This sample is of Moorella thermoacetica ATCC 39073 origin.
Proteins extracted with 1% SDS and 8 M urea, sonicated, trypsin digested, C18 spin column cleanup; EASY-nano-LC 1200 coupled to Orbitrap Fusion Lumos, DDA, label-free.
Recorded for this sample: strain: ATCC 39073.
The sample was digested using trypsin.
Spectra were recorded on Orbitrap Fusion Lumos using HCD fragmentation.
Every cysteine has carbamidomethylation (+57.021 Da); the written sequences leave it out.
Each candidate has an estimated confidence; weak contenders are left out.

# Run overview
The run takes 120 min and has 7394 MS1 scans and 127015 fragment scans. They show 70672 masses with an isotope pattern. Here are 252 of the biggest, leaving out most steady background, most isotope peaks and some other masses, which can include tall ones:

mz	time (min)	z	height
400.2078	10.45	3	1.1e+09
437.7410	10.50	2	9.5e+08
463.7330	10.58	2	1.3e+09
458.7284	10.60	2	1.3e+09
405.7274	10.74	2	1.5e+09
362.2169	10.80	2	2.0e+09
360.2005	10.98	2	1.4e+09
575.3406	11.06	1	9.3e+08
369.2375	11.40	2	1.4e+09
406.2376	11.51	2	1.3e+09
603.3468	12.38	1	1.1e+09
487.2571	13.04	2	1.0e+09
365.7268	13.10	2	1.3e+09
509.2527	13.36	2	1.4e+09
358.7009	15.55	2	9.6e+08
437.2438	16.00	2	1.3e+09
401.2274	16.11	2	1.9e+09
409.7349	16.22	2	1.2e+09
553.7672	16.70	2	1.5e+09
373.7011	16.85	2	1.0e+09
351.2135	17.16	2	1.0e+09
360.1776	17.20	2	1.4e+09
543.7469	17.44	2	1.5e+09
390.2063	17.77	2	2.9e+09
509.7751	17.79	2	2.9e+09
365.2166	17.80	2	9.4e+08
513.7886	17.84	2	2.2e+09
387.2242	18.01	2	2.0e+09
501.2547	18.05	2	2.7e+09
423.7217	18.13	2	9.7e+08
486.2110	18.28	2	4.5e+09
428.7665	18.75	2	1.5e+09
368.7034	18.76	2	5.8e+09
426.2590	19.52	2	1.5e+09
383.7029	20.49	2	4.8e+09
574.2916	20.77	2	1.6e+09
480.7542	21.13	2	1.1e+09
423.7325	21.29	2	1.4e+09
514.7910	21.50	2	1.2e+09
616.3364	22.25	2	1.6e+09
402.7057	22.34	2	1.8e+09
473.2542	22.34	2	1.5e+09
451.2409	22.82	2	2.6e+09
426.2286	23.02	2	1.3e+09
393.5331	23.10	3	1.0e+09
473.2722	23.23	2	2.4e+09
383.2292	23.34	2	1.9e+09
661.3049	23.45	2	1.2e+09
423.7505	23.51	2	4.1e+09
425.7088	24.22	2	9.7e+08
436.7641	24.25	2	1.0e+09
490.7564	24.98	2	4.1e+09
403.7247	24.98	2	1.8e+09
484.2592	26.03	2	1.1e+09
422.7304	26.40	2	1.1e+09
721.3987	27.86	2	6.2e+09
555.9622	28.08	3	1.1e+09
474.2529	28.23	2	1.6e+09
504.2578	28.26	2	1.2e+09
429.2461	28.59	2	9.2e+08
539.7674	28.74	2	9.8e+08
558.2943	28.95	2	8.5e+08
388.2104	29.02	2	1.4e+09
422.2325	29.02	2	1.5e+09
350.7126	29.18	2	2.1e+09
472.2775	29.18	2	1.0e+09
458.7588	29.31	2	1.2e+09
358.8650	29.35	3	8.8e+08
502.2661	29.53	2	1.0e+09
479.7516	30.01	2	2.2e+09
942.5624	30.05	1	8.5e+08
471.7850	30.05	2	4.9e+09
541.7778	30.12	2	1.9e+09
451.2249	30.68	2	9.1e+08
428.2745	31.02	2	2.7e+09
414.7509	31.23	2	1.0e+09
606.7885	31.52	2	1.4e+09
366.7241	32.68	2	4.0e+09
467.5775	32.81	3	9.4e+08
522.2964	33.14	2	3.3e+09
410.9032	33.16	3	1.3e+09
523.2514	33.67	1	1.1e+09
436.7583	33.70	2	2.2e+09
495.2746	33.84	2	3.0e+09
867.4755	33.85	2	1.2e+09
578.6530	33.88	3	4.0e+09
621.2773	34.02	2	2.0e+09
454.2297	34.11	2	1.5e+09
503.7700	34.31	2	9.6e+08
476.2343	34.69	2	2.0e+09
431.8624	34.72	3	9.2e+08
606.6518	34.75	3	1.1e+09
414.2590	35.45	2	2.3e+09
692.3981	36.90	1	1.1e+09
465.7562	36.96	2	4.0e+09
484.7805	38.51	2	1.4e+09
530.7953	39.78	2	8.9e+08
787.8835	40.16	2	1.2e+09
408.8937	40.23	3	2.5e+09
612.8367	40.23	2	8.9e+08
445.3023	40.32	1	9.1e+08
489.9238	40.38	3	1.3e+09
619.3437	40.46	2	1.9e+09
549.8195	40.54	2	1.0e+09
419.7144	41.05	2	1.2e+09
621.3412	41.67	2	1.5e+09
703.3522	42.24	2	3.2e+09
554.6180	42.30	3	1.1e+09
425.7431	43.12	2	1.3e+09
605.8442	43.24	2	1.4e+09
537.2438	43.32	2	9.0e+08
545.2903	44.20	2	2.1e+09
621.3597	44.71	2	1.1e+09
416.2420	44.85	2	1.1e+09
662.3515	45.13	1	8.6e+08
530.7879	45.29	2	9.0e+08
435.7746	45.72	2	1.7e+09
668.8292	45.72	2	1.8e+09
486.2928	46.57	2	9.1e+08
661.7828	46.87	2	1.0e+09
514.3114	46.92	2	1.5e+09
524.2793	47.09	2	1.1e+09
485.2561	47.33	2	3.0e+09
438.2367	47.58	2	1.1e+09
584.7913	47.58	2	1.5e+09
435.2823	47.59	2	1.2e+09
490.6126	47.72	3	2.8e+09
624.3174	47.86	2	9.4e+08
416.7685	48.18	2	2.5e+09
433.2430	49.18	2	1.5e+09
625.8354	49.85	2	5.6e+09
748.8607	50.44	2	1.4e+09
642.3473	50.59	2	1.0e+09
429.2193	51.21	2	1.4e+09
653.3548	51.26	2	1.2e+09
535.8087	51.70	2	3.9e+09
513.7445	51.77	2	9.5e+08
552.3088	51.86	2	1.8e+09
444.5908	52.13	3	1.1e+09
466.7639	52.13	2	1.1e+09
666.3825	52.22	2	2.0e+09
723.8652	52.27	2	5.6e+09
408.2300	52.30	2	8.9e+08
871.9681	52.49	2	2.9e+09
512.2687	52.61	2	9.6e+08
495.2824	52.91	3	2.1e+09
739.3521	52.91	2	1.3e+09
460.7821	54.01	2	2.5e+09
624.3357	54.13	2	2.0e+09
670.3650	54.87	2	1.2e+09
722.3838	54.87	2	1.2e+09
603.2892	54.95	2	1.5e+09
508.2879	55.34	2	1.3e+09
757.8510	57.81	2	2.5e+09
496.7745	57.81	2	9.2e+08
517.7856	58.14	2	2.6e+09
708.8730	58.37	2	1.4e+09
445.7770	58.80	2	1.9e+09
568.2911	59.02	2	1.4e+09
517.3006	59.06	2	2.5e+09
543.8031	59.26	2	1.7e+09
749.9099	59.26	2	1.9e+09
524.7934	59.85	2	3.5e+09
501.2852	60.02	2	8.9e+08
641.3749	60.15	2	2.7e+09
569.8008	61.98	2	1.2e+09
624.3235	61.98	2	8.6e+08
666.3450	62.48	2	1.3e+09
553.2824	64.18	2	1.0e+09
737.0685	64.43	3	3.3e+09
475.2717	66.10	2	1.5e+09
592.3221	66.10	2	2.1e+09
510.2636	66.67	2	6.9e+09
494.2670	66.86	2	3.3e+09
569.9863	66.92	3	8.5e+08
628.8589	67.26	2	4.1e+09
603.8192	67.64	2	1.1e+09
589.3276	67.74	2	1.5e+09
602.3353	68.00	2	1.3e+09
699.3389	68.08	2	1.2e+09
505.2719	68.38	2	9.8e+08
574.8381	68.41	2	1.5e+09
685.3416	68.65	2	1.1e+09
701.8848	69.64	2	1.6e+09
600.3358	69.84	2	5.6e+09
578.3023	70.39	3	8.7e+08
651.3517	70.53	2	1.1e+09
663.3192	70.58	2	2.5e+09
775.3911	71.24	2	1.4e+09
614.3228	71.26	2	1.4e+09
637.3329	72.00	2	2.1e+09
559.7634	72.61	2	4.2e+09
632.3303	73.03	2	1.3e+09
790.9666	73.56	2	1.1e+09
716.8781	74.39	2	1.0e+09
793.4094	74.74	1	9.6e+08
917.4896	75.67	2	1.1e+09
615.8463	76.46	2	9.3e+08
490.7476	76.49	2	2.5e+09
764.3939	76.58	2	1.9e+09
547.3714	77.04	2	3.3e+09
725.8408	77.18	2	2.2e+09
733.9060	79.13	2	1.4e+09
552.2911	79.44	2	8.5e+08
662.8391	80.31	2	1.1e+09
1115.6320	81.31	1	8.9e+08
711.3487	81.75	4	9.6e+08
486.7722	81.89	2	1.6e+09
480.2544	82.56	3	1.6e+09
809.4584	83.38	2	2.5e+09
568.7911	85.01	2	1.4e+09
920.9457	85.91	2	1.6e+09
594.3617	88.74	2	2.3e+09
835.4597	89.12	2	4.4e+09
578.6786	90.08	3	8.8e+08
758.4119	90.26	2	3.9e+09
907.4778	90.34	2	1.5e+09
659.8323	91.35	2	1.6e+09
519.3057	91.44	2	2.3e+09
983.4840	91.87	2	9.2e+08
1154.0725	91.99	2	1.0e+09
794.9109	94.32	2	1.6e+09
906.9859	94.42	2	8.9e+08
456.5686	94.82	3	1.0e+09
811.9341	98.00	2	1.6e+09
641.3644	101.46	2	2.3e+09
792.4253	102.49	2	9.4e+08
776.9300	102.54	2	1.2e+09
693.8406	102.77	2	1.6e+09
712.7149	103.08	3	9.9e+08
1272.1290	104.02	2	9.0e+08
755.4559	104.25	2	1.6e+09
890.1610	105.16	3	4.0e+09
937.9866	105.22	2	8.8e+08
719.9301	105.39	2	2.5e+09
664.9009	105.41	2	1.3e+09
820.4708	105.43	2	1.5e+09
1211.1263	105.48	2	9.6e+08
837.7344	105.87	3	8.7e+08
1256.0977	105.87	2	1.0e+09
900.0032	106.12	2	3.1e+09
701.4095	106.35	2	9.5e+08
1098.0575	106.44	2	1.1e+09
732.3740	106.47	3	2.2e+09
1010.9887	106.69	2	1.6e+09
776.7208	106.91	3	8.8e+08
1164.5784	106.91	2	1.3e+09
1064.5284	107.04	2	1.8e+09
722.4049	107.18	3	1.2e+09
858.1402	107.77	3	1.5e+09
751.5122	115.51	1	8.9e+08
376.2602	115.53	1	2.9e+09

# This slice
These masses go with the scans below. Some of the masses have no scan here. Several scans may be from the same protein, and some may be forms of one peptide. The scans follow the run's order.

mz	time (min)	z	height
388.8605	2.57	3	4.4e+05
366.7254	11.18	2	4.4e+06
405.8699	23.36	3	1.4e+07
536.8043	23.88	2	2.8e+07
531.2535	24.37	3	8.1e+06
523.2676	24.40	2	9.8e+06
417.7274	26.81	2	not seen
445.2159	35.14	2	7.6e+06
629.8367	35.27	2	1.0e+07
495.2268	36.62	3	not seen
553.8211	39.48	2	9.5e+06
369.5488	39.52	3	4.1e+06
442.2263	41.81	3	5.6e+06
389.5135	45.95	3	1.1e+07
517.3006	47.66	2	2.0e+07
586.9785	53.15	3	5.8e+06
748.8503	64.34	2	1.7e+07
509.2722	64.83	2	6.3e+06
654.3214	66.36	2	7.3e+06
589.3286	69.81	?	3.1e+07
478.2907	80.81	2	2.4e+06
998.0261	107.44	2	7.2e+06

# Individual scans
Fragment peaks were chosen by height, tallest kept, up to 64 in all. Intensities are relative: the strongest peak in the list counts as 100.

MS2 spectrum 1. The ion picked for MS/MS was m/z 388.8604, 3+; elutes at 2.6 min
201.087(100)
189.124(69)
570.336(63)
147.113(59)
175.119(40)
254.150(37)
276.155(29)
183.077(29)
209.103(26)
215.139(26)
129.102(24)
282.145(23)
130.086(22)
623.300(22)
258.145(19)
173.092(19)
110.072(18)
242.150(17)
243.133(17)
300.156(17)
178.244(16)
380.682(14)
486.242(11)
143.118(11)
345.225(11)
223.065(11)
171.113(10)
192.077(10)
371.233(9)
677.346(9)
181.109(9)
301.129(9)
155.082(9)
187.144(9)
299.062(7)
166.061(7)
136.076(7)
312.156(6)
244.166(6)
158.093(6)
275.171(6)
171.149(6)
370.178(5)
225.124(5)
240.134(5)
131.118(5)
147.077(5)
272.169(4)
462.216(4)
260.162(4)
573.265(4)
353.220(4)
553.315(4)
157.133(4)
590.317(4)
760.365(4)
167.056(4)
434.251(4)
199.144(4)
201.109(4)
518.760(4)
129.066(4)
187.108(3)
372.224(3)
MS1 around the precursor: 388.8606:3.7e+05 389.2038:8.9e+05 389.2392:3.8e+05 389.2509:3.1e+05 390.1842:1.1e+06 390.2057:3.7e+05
Interpreted peaks: y1 +R = 175.119, y4 +SSH = 486.242, y5 +H = 623.300, y5++ = 312.156, y6 +H = 760.365, y6++ = 380.682, y7++ +Y = 462.216, y8++ +I = 518.760, b2 +GA = 129.066, b3 +I = 242.150, y1-NH3 = 158.093, Imm-H = 110.072, Imm-Y = 136.076
Best hit: GAIYHHSSHR [very high]
From: CRISPR-associated exonuclease Cas4 (Moth_0494, Q2RL65)

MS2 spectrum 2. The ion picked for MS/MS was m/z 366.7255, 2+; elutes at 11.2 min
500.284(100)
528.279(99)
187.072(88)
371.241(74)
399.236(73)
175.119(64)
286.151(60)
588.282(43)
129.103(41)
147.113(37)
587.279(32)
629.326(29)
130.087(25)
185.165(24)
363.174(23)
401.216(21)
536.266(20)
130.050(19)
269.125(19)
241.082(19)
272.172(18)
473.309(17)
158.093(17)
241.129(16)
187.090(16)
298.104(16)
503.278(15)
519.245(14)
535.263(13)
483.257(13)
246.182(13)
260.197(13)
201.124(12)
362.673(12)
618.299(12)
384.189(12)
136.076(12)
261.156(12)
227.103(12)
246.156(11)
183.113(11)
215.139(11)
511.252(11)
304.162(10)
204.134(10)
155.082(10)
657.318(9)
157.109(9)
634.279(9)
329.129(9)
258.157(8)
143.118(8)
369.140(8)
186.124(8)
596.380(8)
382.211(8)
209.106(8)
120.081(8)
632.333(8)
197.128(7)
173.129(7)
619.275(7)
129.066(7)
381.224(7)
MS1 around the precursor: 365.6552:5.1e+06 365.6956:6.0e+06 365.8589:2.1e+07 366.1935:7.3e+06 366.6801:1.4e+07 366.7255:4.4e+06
Interpreted peaks: none made
Best hit: no confident match

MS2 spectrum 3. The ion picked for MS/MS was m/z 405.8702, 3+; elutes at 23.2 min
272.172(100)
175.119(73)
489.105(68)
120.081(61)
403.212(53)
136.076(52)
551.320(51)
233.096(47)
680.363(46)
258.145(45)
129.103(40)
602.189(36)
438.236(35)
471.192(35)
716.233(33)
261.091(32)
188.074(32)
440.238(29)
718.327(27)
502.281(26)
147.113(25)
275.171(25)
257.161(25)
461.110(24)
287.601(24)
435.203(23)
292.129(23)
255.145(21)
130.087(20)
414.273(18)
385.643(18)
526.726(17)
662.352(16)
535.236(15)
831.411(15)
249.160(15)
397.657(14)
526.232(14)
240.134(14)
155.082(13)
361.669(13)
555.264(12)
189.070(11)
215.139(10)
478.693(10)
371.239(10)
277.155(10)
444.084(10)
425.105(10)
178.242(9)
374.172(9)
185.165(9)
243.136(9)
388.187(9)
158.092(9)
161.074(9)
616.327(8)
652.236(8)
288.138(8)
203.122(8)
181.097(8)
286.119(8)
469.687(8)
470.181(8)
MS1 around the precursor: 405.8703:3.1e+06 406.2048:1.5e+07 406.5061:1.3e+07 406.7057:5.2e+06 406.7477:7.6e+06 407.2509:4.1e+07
Interpreted peaks: y1 +R = 175.119, y3 +HQ = 440.238, y4 +D = 555.264, y5 +Y = 718.327, y6 +I = 831.411, b2 +PG = 155.082, b3 +M = 286.119, y1-NH3 = 158.092, Imm-Y = 136.076
Best hit: PGMVIYDHQR [very high]
From: Rqc2 homolog RqcH (rqcH, Q2RK36)

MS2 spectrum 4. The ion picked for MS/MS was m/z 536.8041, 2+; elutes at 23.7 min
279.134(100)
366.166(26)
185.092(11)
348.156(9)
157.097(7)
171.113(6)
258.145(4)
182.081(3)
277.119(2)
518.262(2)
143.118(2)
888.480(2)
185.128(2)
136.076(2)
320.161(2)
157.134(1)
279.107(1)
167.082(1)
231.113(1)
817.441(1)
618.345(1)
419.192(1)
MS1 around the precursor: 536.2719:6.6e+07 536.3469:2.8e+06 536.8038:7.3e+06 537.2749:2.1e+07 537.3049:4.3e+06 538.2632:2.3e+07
Interpreted peaks: y5 = 618.345, y7 +AQ = 817.441, y8 +A = 888.480, b2 +LA = 185.128, a2 = 157.134
Best hit: LAAAQLEQTK [high]
From: Rqc2 homolog RqcH (rqcH, Q2RK36)

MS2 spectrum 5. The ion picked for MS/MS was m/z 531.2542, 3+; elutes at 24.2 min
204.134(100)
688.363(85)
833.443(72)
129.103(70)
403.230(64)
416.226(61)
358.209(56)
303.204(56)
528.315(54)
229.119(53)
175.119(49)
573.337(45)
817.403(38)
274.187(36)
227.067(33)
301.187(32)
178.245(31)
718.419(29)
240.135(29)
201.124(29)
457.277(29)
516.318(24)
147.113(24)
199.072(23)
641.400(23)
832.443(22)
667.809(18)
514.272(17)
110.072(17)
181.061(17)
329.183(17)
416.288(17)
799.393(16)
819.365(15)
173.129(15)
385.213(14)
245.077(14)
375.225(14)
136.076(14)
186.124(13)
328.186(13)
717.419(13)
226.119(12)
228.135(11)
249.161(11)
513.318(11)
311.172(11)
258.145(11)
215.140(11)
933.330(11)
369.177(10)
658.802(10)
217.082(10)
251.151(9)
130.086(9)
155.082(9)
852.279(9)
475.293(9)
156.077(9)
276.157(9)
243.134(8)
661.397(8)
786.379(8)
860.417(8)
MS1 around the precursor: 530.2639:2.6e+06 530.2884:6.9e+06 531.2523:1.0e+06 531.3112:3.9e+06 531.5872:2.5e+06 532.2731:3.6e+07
Interpreted peaks: none made
Best hit: no peptide assigned
Some peaks fit a peptide that may have been co-isolated: EDEDGIEVR (2+), giving y1 = 175.119, b2 = 245.077, y2 = 274.187, y3 = 403.230, y4 = 516.318, y5 = 573.337, y6 = 688.363, y7 = 817.403

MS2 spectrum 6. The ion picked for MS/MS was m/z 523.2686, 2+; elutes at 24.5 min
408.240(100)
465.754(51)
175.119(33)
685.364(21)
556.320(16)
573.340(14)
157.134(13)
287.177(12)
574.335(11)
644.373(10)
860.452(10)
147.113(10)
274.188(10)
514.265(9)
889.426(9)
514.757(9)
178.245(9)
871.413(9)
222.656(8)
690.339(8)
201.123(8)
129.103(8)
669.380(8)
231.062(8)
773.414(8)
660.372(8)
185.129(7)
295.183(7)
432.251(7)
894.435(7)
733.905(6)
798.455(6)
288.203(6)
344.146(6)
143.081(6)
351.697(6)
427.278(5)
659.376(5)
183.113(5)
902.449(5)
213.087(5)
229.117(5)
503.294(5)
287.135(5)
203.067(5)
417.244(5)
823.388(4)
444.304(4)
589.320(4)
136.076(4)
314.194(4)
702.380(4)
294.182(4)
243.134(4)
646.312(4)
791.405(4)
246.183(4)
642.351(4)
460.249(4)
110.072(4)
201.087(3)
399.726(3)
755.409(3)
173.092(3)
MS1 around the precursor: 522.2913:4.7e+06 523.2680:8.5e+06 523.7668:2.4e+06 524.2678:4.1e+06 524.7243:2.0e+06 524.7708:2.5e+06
Interpreted peaks: y1 +R = 175.119, y3 +IR = 444.304, y4 +E = 573.340, y4++ = 287.177, y5++ +E = 351.697, y6++ +L = 408.240, y7++ +D = 465.754, b2 +DD = 231.062, b3 +L = 344.146, b7 = 871.413, y2-NH3 = 314.194, y3-NH3 = 427.278, y4-NH3 = 556.320, y5-NH3 = 685.364, y6-NH3 = 798.455, y6-NH3++ = 399.726, a2 = 203.067, p-H2O++ = 514.265, p-NH3++ = 514.757, internal-DL-CO = 201.123, internal-DL = 229.117, internal-LE = 243.134
Best hit: DDLEEIRR [very high]
From: Rqc2 homolog RqcH (rqcH, Q2RK36)

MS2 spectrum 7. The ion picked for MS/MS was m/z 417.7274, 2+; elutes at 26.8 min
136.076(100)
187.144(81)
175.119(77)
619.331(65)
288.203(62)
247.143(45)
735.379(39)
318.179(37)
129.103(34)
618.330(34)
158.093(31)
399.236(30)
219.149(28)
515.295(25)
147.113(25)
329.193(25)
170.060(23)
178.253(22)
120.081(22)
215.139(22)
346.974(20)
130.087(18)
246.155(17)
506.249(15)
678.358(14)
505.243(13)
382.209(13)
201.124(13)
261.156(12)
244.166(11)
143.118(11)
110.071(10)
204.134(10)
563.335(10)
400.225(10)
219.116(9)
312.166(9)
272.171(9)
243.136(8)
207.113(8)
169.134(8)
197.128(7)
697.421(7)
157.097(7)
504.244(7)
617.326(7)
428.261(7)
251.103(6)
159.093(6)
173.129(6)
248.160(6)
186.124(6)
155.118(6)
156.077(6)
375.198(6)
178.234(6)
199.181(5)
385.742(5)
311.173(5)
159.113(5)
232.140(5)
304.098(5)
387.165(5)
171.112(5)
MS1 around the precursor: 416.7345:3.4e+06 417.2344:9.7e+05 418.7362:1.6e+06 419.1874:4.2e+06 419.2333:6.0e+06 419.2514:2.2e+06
Interpreted peaks: y1 +R = 175.119, y2 +G = 232.140, y3 +P = 329.193, y4 +V = 428.261, y5 +S = 515.295, y6 +Y = 678.358, y7 +G = 735.379, b2 +VG = 157.097, y1-NH3 = 158.093, y3-NH3 = 312.166, a2 = 129.103, Imm-Y = 136.076
Best hit: VGYSVPGR [very high]
From: Transcriptional regulator, GntR family (Moth_1595, Q2RI38)

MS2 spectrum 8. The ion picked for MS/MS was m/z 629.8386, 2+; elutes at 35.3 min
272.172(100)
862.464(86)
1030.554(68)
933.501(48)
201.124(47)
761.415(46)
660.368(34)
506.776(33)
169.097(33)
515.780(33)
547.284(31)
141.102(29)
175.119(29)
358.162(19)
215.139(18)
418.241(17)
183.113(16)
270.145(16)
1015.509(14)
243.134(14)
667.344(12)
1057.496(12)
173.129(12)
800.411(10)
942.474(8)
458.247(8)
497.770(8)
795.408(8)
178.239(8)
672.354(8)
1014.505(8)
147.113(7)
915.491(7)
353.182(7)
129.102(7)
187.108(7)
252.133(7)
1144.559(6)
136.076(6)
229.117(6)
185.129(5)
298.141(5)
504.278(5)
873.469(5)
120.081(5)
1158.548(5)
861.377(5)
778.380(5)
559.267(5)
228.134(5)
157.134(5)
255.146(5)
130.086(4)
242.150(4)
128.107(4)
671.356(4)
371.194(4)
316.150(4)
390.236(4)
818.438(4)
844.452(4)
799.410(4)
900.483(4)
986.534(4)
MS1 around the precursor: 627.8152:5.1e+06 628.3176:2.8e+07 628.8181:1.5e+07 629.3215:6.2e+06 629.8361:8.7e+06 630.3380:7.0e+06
Interpreted peaks: y1 +R = 175.119, y4 +TAA = 418.241, y5 +E = 547.284, y6 +L = 660.368, y7 +T = 761.415, y8 +T = 862.464, y9 +A = 933.501, y10 +P = 1030.554, y10++ = 515.780, b2 +EV = 229.117, b9 = 942.474, y8-H2O = 844.452, y9-H2O = 915.491, y9-H2O++ = 458.247, y10-H2O++ = 506.776, a2 = 201.124, internal-PA-CO = 141.102, internal-PA = 169.097, internal-TL = 215.139, internal-LE = 243.134, internal-PAT-H2O = 252.133, internal-PAT = 270.145, internal-PATT = 371.194
Best hit: EVPATTLETAAR [very high]
From: Rqc2 homolog RqcH (rqcH, Q2RK36)

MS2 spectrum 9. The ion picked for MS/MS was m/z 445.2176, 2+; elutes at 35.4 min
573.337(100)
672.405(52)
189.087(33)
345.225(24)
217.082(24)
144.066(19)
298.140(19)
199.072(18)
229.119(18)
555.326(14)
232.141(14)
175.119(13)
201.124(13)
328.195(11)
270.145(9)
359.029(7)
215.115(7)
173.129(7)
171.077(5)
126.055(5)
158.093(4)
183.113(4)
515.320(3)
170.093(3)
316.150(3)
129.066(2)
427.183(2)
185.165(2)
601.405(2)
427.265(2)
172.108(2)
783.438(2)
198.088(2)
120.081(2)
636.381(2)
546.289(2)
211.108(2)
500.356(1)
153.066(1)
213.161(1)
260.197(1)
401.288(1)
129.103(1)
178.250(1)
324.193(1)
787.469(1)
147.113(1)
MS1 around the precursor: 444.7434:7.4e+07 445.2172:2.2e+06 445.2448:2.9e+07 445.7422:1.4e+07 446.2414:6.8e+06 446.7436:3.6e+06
Interpreted peaks: y1 +R = 175.119, y4 +EEI = 546.289, y1-NH3 = 158.093, a3 = 316.150
Best hit: DDLEEIR [high]
From: Rqc2 homolog RqcH (rqcH, Q2RK36)
Probable co-eluting peptide: TDATVLIR (2+), giving b2 = 217.082, y3 = 401.288, y4 = 500.356, y5 = 601.405, y7 = 787.469

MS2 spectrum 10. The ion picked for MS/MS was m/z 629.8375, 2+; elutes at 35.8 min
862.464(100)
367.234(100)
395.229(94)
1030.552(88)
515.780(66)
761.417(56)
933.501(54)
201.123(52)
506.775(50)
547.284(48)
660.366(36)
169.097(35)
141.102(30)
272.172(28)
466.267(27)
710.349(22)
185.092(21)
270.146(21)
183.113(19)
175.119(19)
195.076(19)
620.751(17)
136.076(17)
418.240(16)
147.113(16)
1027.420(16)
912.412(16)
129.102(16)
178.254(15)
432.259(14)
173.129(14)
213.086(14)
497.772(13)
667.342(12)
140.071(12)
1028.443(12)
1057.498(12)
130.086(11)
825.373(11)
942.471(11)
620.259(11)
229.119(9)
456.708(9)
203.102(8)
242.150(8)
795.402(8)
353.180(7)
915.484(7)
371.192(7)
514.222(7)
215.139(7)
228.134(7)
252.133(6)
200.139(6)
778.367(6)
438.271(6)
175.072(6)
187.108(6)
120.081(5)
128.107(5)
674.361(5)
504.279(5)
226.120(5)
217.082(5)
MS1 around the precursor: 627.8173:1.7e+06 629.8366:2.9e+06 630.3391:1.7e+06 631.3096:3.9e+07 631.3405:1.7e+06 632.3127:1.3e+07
Same precursor as scan 8 and at about the same time. The peaks in common include scan 8's y4, y5, y6, y7, y8, y9, y10 and y10++.
Interpreted peaks: y1 +R = 175.119, y4 +TAA = 418.240, y5 +E = 547.284, y6 +L = 660.366, y7 +T = 761.417, y8 +T = 862.464, y9 +A = 933.501, y10 +P = 1030.552, y10++ = 515.780, b2 +EV = 229.119, b9 = 942.471, y9-H2O = 915.484, y10-H2O++ = 506.775, a2 = 201.123, internal-PA-CO = 141.102, internal-PA = 169.097, internal-TT-H2O = 185.092, internal-TT = 203.102, internal-TL = 215.139, internal-PAT-H2O = 252.133, internal-PAT = 270.146, internal-PATT = 371.192
Best hit: EVPATTLETAAR [very high]
From: Rqc2 homolog RqcH (rqcH, Q2RK36)

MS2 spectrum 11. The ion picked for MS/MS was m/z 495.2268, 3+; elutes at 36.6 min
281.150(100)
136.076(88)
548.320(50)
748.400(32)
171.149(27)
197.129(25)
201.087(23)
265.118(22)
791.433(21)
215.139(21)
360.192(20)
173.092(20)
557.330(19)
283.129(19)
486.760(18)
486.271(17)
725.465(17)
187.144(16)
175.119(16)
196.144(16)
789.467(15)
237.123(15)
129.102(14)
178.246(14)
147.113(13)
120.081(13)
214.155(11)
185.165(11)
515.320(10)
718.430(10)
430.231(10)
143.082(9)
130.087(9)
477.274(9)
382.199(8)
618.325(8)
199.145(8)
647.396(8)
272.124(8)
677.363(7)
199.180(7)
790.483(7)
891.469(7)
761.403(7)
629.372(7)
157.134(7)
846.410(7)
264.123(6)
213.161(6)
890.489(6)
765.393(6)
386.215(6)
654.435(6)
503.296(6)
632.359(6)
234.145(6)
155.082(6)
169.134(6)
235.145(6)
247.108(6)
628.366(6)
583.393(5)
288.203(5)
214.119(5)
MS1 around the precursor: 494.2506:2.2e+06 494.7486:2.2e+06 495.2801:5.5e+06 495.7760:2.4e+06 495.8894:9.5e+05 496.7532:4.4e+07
Interpreted peaks: none made
Best hit: not identified

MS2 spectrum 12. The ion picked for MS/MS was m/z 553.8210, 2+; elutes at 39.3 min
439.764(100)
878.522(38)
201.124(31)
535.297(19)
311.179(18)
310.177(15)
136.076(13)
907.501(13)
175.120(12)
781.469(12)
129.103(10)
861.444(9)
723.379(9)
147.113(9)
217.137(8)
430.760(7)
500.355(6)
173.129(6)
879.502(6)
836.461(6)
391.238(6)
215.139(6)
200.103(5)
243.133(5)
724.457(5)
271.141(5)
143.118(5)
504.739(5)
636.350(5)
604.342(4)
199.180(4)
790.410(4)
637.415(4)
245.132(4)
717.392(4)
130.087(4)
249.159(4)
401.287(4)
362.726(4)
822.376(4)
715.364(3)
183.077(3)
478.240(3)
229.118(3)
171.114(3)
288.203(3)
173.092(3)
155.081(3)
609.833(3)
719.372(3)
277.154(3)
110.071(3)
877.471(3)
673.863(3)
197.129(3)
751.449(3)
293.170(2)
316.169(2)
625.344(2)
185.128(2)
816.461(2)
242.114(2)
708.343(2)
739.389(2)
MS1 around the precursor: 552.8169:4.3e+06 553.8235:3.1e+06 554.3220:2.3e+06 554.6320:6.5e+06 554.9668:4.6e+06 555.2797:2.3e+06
Interpreted peaks: y1 +R = 175.120, y2 +I = 288.203, y3 +I = 401.287, y4 +V = 500.355, y5 +H = 637.415, y6++ +S = 362.726, y7 +G = 781.469, y7++ = 391.238, y8 +P = 878.522, y8++ = 439.764, b2 +DI = 229.118, y8-H2O++ = 430.760, a2 = 201.124, internal-PG = 155.081, internal-PGS = 242.114, internal-PGSHV = 478.240, Imm-H = 110.071
Best hit: DIPGSHVIIR [very high]
From: Rqc2 homolog RqcH (rqcH, Q2RK36)
Probable co-eluting peptide: MLAADGLTTGR (2+), giving b2 = 245.132, b3 = 316.169, y6 = 604.342, y7 = 719.372, y8 = 790.410, y9 = 861.444

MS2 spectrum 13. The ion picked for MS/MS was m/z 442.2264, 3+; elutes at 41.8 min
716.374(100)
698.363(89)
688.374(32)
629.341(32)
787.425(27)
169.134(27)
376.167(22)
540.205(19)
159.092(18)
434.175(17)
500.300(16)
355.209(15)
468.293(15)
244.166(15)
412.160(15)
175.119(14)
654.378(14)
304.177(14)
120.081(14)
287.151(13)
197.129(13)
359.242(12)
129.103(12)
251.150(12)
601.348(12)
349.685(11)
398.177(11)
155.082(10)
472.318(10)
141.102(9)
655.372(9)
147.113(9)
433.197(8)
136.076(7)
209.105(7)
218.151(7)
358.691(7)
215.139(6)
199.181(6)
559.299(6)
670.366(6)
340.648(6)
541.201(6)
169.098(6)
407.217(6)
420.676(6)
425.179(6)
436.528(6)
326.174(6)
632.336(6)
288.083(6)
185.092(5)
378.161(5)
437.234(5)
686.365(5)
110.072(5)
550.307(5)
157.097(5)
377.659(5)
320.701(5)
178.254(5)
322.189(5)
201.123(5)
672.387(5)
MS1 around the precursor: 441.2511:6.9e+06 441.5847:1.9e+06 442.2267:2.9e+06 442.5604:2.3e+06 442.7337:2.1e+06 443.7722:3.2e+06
Interpreted peaks: y1 +K = 147.113, y2 +A = 218.151, y3 +H = 355.209, y4 +L = 468.293, y5 +W = 654.378, y1-H2O = 129.103, y2-NH3 = 201.123, b5-H2O = 425.179, b6-H2O = 540.205, Imm-H = 110.072, Imm-W = 159.092
Best hit: QAADGDLWLHAK [high]
From: Rqc2 homolog RqcH (rqcH, Q2RK36)

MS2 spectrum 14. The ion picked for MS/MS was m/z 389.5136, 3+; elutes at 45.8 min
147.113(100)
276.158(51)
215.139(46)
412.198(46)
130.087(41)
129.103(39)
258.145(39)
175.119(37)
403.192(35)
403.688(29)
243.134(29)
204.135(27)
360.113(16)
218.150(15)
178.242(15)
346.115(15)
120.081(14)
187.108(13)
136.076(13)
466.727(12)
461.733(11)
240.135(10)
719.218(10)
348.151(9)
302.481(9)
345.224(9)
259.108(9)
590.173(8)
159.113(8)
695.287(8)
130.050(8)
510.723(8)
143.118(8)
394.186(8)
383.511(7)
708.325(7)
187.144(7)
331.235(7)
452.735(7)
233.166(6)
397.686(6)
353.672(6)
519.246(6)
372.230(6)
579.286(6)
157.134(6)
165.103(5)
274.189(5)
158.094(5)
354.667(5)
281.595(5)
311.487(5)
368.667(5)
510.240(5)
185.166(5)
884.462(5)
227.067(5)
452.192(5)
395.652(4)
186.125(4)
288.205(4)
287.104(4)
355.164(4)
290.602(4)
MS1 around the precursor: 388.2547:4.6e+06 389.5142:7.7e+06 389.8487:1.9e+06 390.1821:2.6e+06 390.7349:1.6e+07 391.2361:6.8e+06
Interpreted peaks: none made
Best hit: unknown

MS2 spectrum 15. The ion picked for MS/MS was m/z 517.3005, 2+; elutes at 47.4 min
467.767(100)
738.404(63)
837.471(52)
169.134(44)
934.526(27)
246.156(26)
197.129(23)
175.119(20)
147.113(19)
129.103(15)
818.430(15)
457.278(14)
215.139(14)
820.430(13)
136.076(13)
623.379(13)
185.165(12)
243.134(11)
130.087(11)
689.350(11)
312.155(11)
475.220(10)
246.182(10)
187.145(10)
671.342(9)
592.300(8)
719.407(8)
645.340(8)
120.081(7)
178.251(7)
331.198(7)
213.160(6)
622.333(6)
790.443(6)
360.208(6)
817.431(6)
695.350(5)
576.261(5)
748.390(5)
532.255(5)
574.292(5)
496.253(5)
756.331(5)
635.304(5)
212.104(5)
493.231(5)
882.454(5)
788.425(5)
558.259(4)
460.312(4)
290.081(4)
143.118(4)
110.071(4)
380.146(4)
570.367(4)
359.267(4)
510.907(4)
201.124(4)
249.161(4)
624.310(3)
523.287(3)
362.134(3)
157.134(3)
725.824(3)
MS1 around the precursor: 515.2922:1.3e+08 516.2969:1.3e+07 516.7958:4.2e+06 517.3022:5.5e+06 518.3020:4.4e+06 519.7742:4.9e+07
Interpreted peaks: y1 +K = 147.113, y2 +V = 246.182, y3 +L = 359.267, y4 +T = 460.312, y5 +Y = 623.379, y6 +D = 738.404, y7 +V = 837.471, y8 +P = 934.526, y8++ = 467.767, b2 +VP = 197.129, b5 +VDY = 574.292, b7 +TL = 788.425, y1-H2O = 129.103, y1-NH3 = 130.087, a2 = 169.134, internal-LV-CO = 185.165, internal-TL-CO = 187.145, internal-LV = 213.160, internal-TL = 215.139, internal-PVD = 312.155, internal-DYT-H2O = 362.134, internal-DYT = 380.146, internal-PVDY = 475.220, internal-DYTL = 493.231, internal-PVDYTL = 689.350, Imm-Y = 136.076
Best hit: VPVDYTLVK [very high]
From: Rqc2 homolog RqcH (rqcH, Q2RK36)

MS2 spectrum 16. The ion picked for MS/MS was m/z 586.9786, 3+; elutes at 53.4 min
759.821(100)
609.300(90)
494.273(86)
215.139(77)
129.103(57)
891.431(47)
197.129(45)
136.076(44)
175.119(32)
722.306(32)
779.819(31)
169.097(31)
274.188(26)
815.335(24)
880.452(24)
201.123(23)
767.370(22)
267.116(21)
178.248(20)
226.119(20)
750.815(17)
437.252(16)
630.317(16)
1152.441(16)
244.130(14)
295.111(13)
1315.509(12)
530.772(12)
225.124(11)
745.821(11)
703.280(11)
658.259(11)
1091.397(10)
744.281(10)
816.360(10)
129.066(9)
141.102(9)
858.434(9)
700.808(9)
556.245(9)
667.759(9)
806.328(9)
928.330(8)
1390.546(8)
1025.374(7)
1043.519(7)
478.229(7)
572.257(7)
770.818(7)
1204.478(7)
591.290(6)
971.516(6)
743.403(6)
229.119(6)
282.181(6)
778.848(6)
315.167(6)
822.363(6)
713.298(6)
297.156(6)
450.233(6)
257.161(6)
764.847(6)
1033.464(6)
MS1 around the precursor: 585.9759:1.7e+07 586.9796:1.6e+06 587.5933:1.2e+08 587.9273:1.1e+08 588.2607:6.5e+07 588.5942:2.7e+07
Interpreted peaks: none made
Best hit: not identified

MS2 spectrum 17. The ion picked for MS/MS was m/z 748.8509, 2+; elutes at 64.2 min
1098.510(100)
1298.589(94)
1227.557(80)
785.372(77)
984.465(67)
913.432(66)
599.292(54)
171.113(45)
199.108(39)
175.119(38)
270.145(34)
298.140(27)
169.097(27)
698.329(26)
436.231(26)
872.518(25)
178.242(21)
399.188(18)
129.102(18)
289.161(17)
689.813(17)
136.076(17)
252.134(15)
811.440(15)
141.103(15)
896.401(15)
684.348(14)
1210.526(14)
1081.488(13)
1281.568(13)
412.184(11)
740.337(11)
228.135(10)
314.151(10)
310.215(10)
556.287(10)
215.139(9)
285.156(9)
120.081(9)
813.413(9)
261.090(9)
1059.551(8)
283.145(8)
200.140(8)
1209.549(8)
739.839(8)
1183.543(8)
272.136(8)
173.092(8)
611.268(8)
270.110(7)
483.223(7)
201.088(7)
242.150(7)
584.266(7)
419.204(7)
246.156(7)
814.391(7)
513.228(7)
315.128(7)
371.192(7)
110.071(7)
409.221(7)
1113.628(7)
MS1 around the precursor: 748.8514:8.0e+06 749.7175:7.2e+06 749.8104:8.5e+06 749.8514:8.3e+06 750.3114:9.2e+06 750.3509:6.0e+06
Interpreted peaks: y1 +R = 175.119, y2 +N = 289.161, y3 +F = 436.231, y4 +Y = 599.292, y5 +W = 785.372, y6 +Q = 913.432, y7 +A = 984.465, y8 +N = 1098.510, y9 +E = 1227.557, y10 +A = 1298.589, y11++ +P = 698.329, b2 +TP = 199.108, b3 +A = 270.145, b4 +E = 399.188, b5 +N = 513.228, b6 +A = 584.266, y2-NH3 = 272.136, y3-NH3 = 419.204, y6-NH3 = 896.401, y8-NH3 = 1081.488, y9-H2O = 1209.549, y9-NH3 = 1210.526, y10-NH3 = 1281.568, y11-NH3++ = 689.813, b3-H2O = 252.134, a2 = 171.113, a3 = 242.150, a4 = 371.192, p-H2O++ = 739.839, p-NH3++ = 740.337, internal-PA-CO = 141.103, internal-PA = 169.097, internal-AE-CO = 173.092, internal-AE = 201.088, internal-PAE = 298.140, internal-AEN = 315.128, internal-PAEN = 412.184, internal-PAENA = 483.223, Imm-F = 120.081, Imm-Y = 136.076
Best hit: TPAENAQWYFNR [very high]
From: Rqc2 homolog RqcH (rqcH, Q2RK36)

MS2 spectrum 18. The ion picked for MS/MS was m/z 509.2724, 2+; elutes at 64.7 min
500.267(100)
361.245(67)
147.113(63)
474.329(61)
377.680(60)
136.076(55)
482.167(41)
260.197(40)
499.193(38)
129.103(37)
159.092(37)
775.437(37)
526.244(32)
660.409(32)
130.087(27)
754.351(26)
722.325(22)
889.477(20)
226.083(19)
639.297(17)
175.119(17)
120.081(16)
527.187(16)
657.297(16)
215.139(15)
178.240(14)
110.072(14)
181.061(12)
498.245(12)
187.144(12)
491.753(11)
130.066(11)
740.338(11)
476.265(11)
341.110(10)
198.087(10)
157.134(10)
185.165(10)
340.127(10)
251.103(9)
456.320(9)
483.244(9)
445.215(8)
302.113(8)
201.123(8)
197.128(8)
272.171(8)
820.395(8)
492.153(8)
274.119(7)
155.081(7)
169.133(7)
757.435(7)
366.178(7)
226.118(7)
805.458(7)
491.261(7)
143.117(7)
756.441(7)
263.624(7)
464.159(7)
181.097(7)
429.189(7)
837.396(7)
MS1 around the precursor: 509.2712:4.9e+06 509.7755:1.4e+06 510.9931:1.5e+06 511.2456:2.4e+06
Interpreted peaks: y1 +K = 147.113, y2 +L = 260.197, y3 +T = 361.245, y4 +L = 474.329, y5 +W = 660.409, y6 +D = 775.437, y7 +N = 889.477, b5 = 657.297, y1-H2O = 129.103, y1-NH3 = 130.087, y4-H2O = 456.320, b2-NH3 = 226.083, b3-H2O = 340.127, b3-NH3 = 341.110, b4-NH3 = 527.187, b6-H2O = 740.338, p-H2O++ = 500.267, internal-LT-CO = 187.144, internal-LT-H2O = 197.128, internal-LT = 215.139, internal-DW-CO = 274.119, internal-DW = 302.113, Imm-W = 159.092
Best hit: QNDWLTLK [very high]
From: Rqc2 homolog RqcH (rqcH, Q2RK36)

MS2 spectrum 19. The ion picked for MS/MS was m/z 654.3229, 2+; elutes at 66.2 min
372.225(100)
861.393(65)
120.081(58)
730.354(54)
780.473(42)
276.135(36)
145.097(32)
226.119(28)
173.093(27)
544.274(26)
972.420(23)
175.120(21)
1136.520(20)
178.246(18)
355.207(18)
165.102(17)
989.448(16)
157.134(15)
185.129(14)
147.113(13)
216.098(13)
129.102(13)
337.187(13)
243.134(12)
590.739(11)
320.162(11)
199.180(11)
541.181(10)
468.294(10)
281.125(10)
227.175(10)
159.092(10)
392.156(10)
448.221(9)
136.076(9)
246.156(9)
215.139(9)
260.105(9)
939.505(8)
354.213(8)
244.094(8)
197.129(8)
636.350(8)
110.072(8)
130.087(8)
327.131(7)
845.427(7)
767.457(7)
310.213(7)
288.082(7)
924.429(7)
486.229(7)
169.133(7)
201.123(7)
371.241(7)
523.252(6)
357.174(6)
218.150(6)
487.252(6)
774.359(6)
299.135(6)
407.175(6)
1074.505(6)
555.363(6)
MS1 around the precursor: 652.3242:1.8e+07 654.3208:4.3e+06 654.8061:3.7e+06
Relative to scan 13, this peptide measures about 17.03 Da lighter. The peaks in common include that scan's y1, y2, y3 and y4.
Interpreted peaks: y1 +K = 147.113, y2 +A = 218.150, y3 +H = 355.207, y4 +L = 468.294, y6 +LW = 767.457, y8 +GD = 939.505, y1-H2O = 129.102, y1-NH3 = 130.087, y2-NH3 = 201.123, a3 = 226.119, Imm-H = 110.072, Imm-W = 159.092
Best hit: [-17.0265]-QAADGDLWLHAK [high]
From: Rqc2 homolog RqcH (rqcH, Q2RK36)
Probable co-eluting peptide: TAFQMWGDPQK (2+), giving b2 = 173.093, b3 = 320.162, y3 = 372.225, b4 = 448.221, y4 = 487.252, y5 = 544.274, y6 = 730.354, y7 = 861.393, y8 = 989.448, y9 = 1136.520

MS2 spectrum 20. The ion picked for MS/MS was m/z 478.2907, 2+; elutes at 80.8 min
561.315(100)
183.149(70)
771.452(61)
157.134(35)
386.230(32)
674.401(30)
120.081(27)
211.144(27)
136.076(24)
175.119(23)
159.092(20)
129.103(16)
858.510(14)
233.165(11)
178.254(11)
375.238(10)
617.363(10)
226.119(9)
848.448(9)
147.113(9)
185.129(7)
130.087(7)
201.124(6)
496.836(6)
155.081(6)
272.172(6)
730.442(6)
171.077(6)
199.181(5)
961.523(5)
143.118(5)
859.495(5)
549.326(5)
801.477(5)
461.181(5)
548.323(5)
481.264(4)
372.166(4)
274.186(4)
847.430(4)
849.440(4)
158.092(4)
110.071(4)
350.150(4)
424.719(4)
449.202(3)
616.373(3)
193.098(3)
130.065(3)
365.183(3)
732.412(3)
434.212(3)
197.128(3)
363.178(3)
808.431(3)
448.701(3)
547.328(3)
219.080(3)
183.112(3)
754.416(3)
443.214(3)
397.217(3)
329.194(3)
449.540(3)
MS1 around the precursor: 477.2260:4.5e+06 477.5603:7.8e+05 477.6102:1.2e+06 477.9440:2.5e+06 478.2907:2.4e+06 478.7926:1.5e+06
Interpreted peaks: y1 +R = 175.119, y3 +SL = 375.238, y4 +W = 561.315, y5 +I = 674.401, y6 +P = 771.452, y6++ = 386.230, b2 +AL = 185.129, y1-NH3 = 158.092, y5-NH3++ = 329.194, a2 = 157.134, internal-SL-H2O = 183.112, internal-LP-CO = 183.149, internal-SL = 201.124, internal-LP = 211.144, Imm-W = 159.092
Best hit: ALPIWSLR [very high]
From: CRISPR-associated exonuclease Cas4 (Moth_0494, Q2RL65)

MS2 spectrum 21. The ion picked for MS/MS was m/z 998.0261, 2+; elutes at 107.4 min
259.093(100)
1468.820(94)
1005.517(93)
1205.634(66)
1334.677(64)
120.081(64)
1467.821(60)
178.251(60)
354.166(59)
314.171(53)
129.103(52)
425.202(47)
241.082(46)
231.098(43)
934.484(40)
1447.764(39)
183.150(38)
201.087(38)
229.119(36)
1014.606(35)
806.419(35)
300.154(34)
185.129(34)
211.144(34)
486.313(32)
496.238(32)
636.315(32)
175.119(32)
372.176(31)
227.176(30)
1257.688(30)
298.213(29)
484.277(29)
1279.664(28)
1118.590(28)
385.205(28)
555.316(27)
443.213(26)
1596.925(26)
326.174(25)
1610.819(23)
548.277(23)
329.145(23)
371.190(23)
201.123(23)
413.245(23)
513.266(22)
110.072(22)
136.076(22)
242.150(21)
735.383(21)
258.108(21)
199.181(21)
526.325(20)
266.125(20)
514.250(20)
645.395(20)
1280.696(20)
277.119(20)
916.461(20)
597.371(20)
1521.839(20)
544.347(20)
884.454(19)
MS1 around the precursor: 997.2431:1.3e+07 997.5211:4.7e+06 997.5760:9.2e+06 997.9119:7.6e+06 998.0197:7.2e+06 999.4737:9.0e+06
Interpreted peaks: y1 +R = 175.119, y6 = 636.315, y7 +V = 735.383, y8 +A = 806.419, y9 +Q = 934.484, y10 +A = 1005.517, y11 +I = 1118.590, y12 +S = 1205.634, y13 +E = 1334.677, y14 +L = 1447.764, y15 +Y = 1610.819, b2 +AE = 201.087, b3 +I = 314.171, b4 +A = 385.205, b5 +Y = 548.277, y9-H2O = 916.461, Imm-Y = 136.076
Best hit: AEIAYLESIAQAVSMAATR [high]
From: Rqc2 homolog RqcH (rqcH, Q2RK36)

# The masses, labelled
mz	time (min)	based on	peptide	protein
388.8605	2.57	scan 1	GAIYHHSSHR	CRISPR-associated exonuclease Cas4 (Q2RL65)
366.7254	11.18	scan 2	no label	-
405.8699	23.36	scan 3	PGMVIYDHQR	rqcH
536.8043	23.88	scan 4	LAAAQLEQTK	rqcH
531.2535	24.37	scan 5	no label	-
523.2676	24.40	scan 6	DDLEEIRR	rqcH
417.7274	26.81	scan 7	VGYSVPGR	Transcriptional regulator, GntR family (Q2RI38)
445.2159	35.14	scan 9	DDLEEIR	rqcH
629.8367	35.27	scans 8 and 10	EVPATTLETAAR	rqcH
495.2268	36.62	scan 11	no label	-
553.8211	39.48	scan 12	DIPGSHVIIR	rqcH
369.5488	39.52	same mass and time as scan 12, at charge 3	DIPGSHVIIR	rqcH
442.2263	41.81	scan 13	QAADGDLWLHAK	rqcH
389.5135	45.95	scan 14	no label	-
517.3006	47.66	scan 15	VPVDYTLVK	rqcH
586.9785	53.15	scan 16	no label	-
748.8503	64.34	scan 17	TPAENAQWYFNR	rqcH
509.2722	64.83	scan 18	QNDWLTLK	rqcH
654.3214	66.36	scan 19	[-17.0265]-QAADGDLWLHAK	rqcH
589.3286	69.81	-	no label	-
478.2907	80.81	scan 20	ALPIWSLR	CRISPR-associated exonuclease Cas4 (Q2RL65)
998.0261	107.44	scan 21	AEIAYLESIAQAVSMAATR	rqcH

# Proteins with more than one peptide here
- Scans 1 and 20: 2 peptides of CRISPR-associated exonuclease Cas4 (Moth_0494, Q2RL65). These scans cover residues 71-78 and 133-142 of its 214 residues.
- Scans 3, 4, 6, 8, 9, 10, 12, 13, 15, 17, 18, 19 and 21: 11 peptides of Rqc2 homolog RqcH (rqcH, Q2RK36). These scans cover residues 382-393, 403-439, 490-519, 524-535, 549-557 and 567-576 of its 584 residues.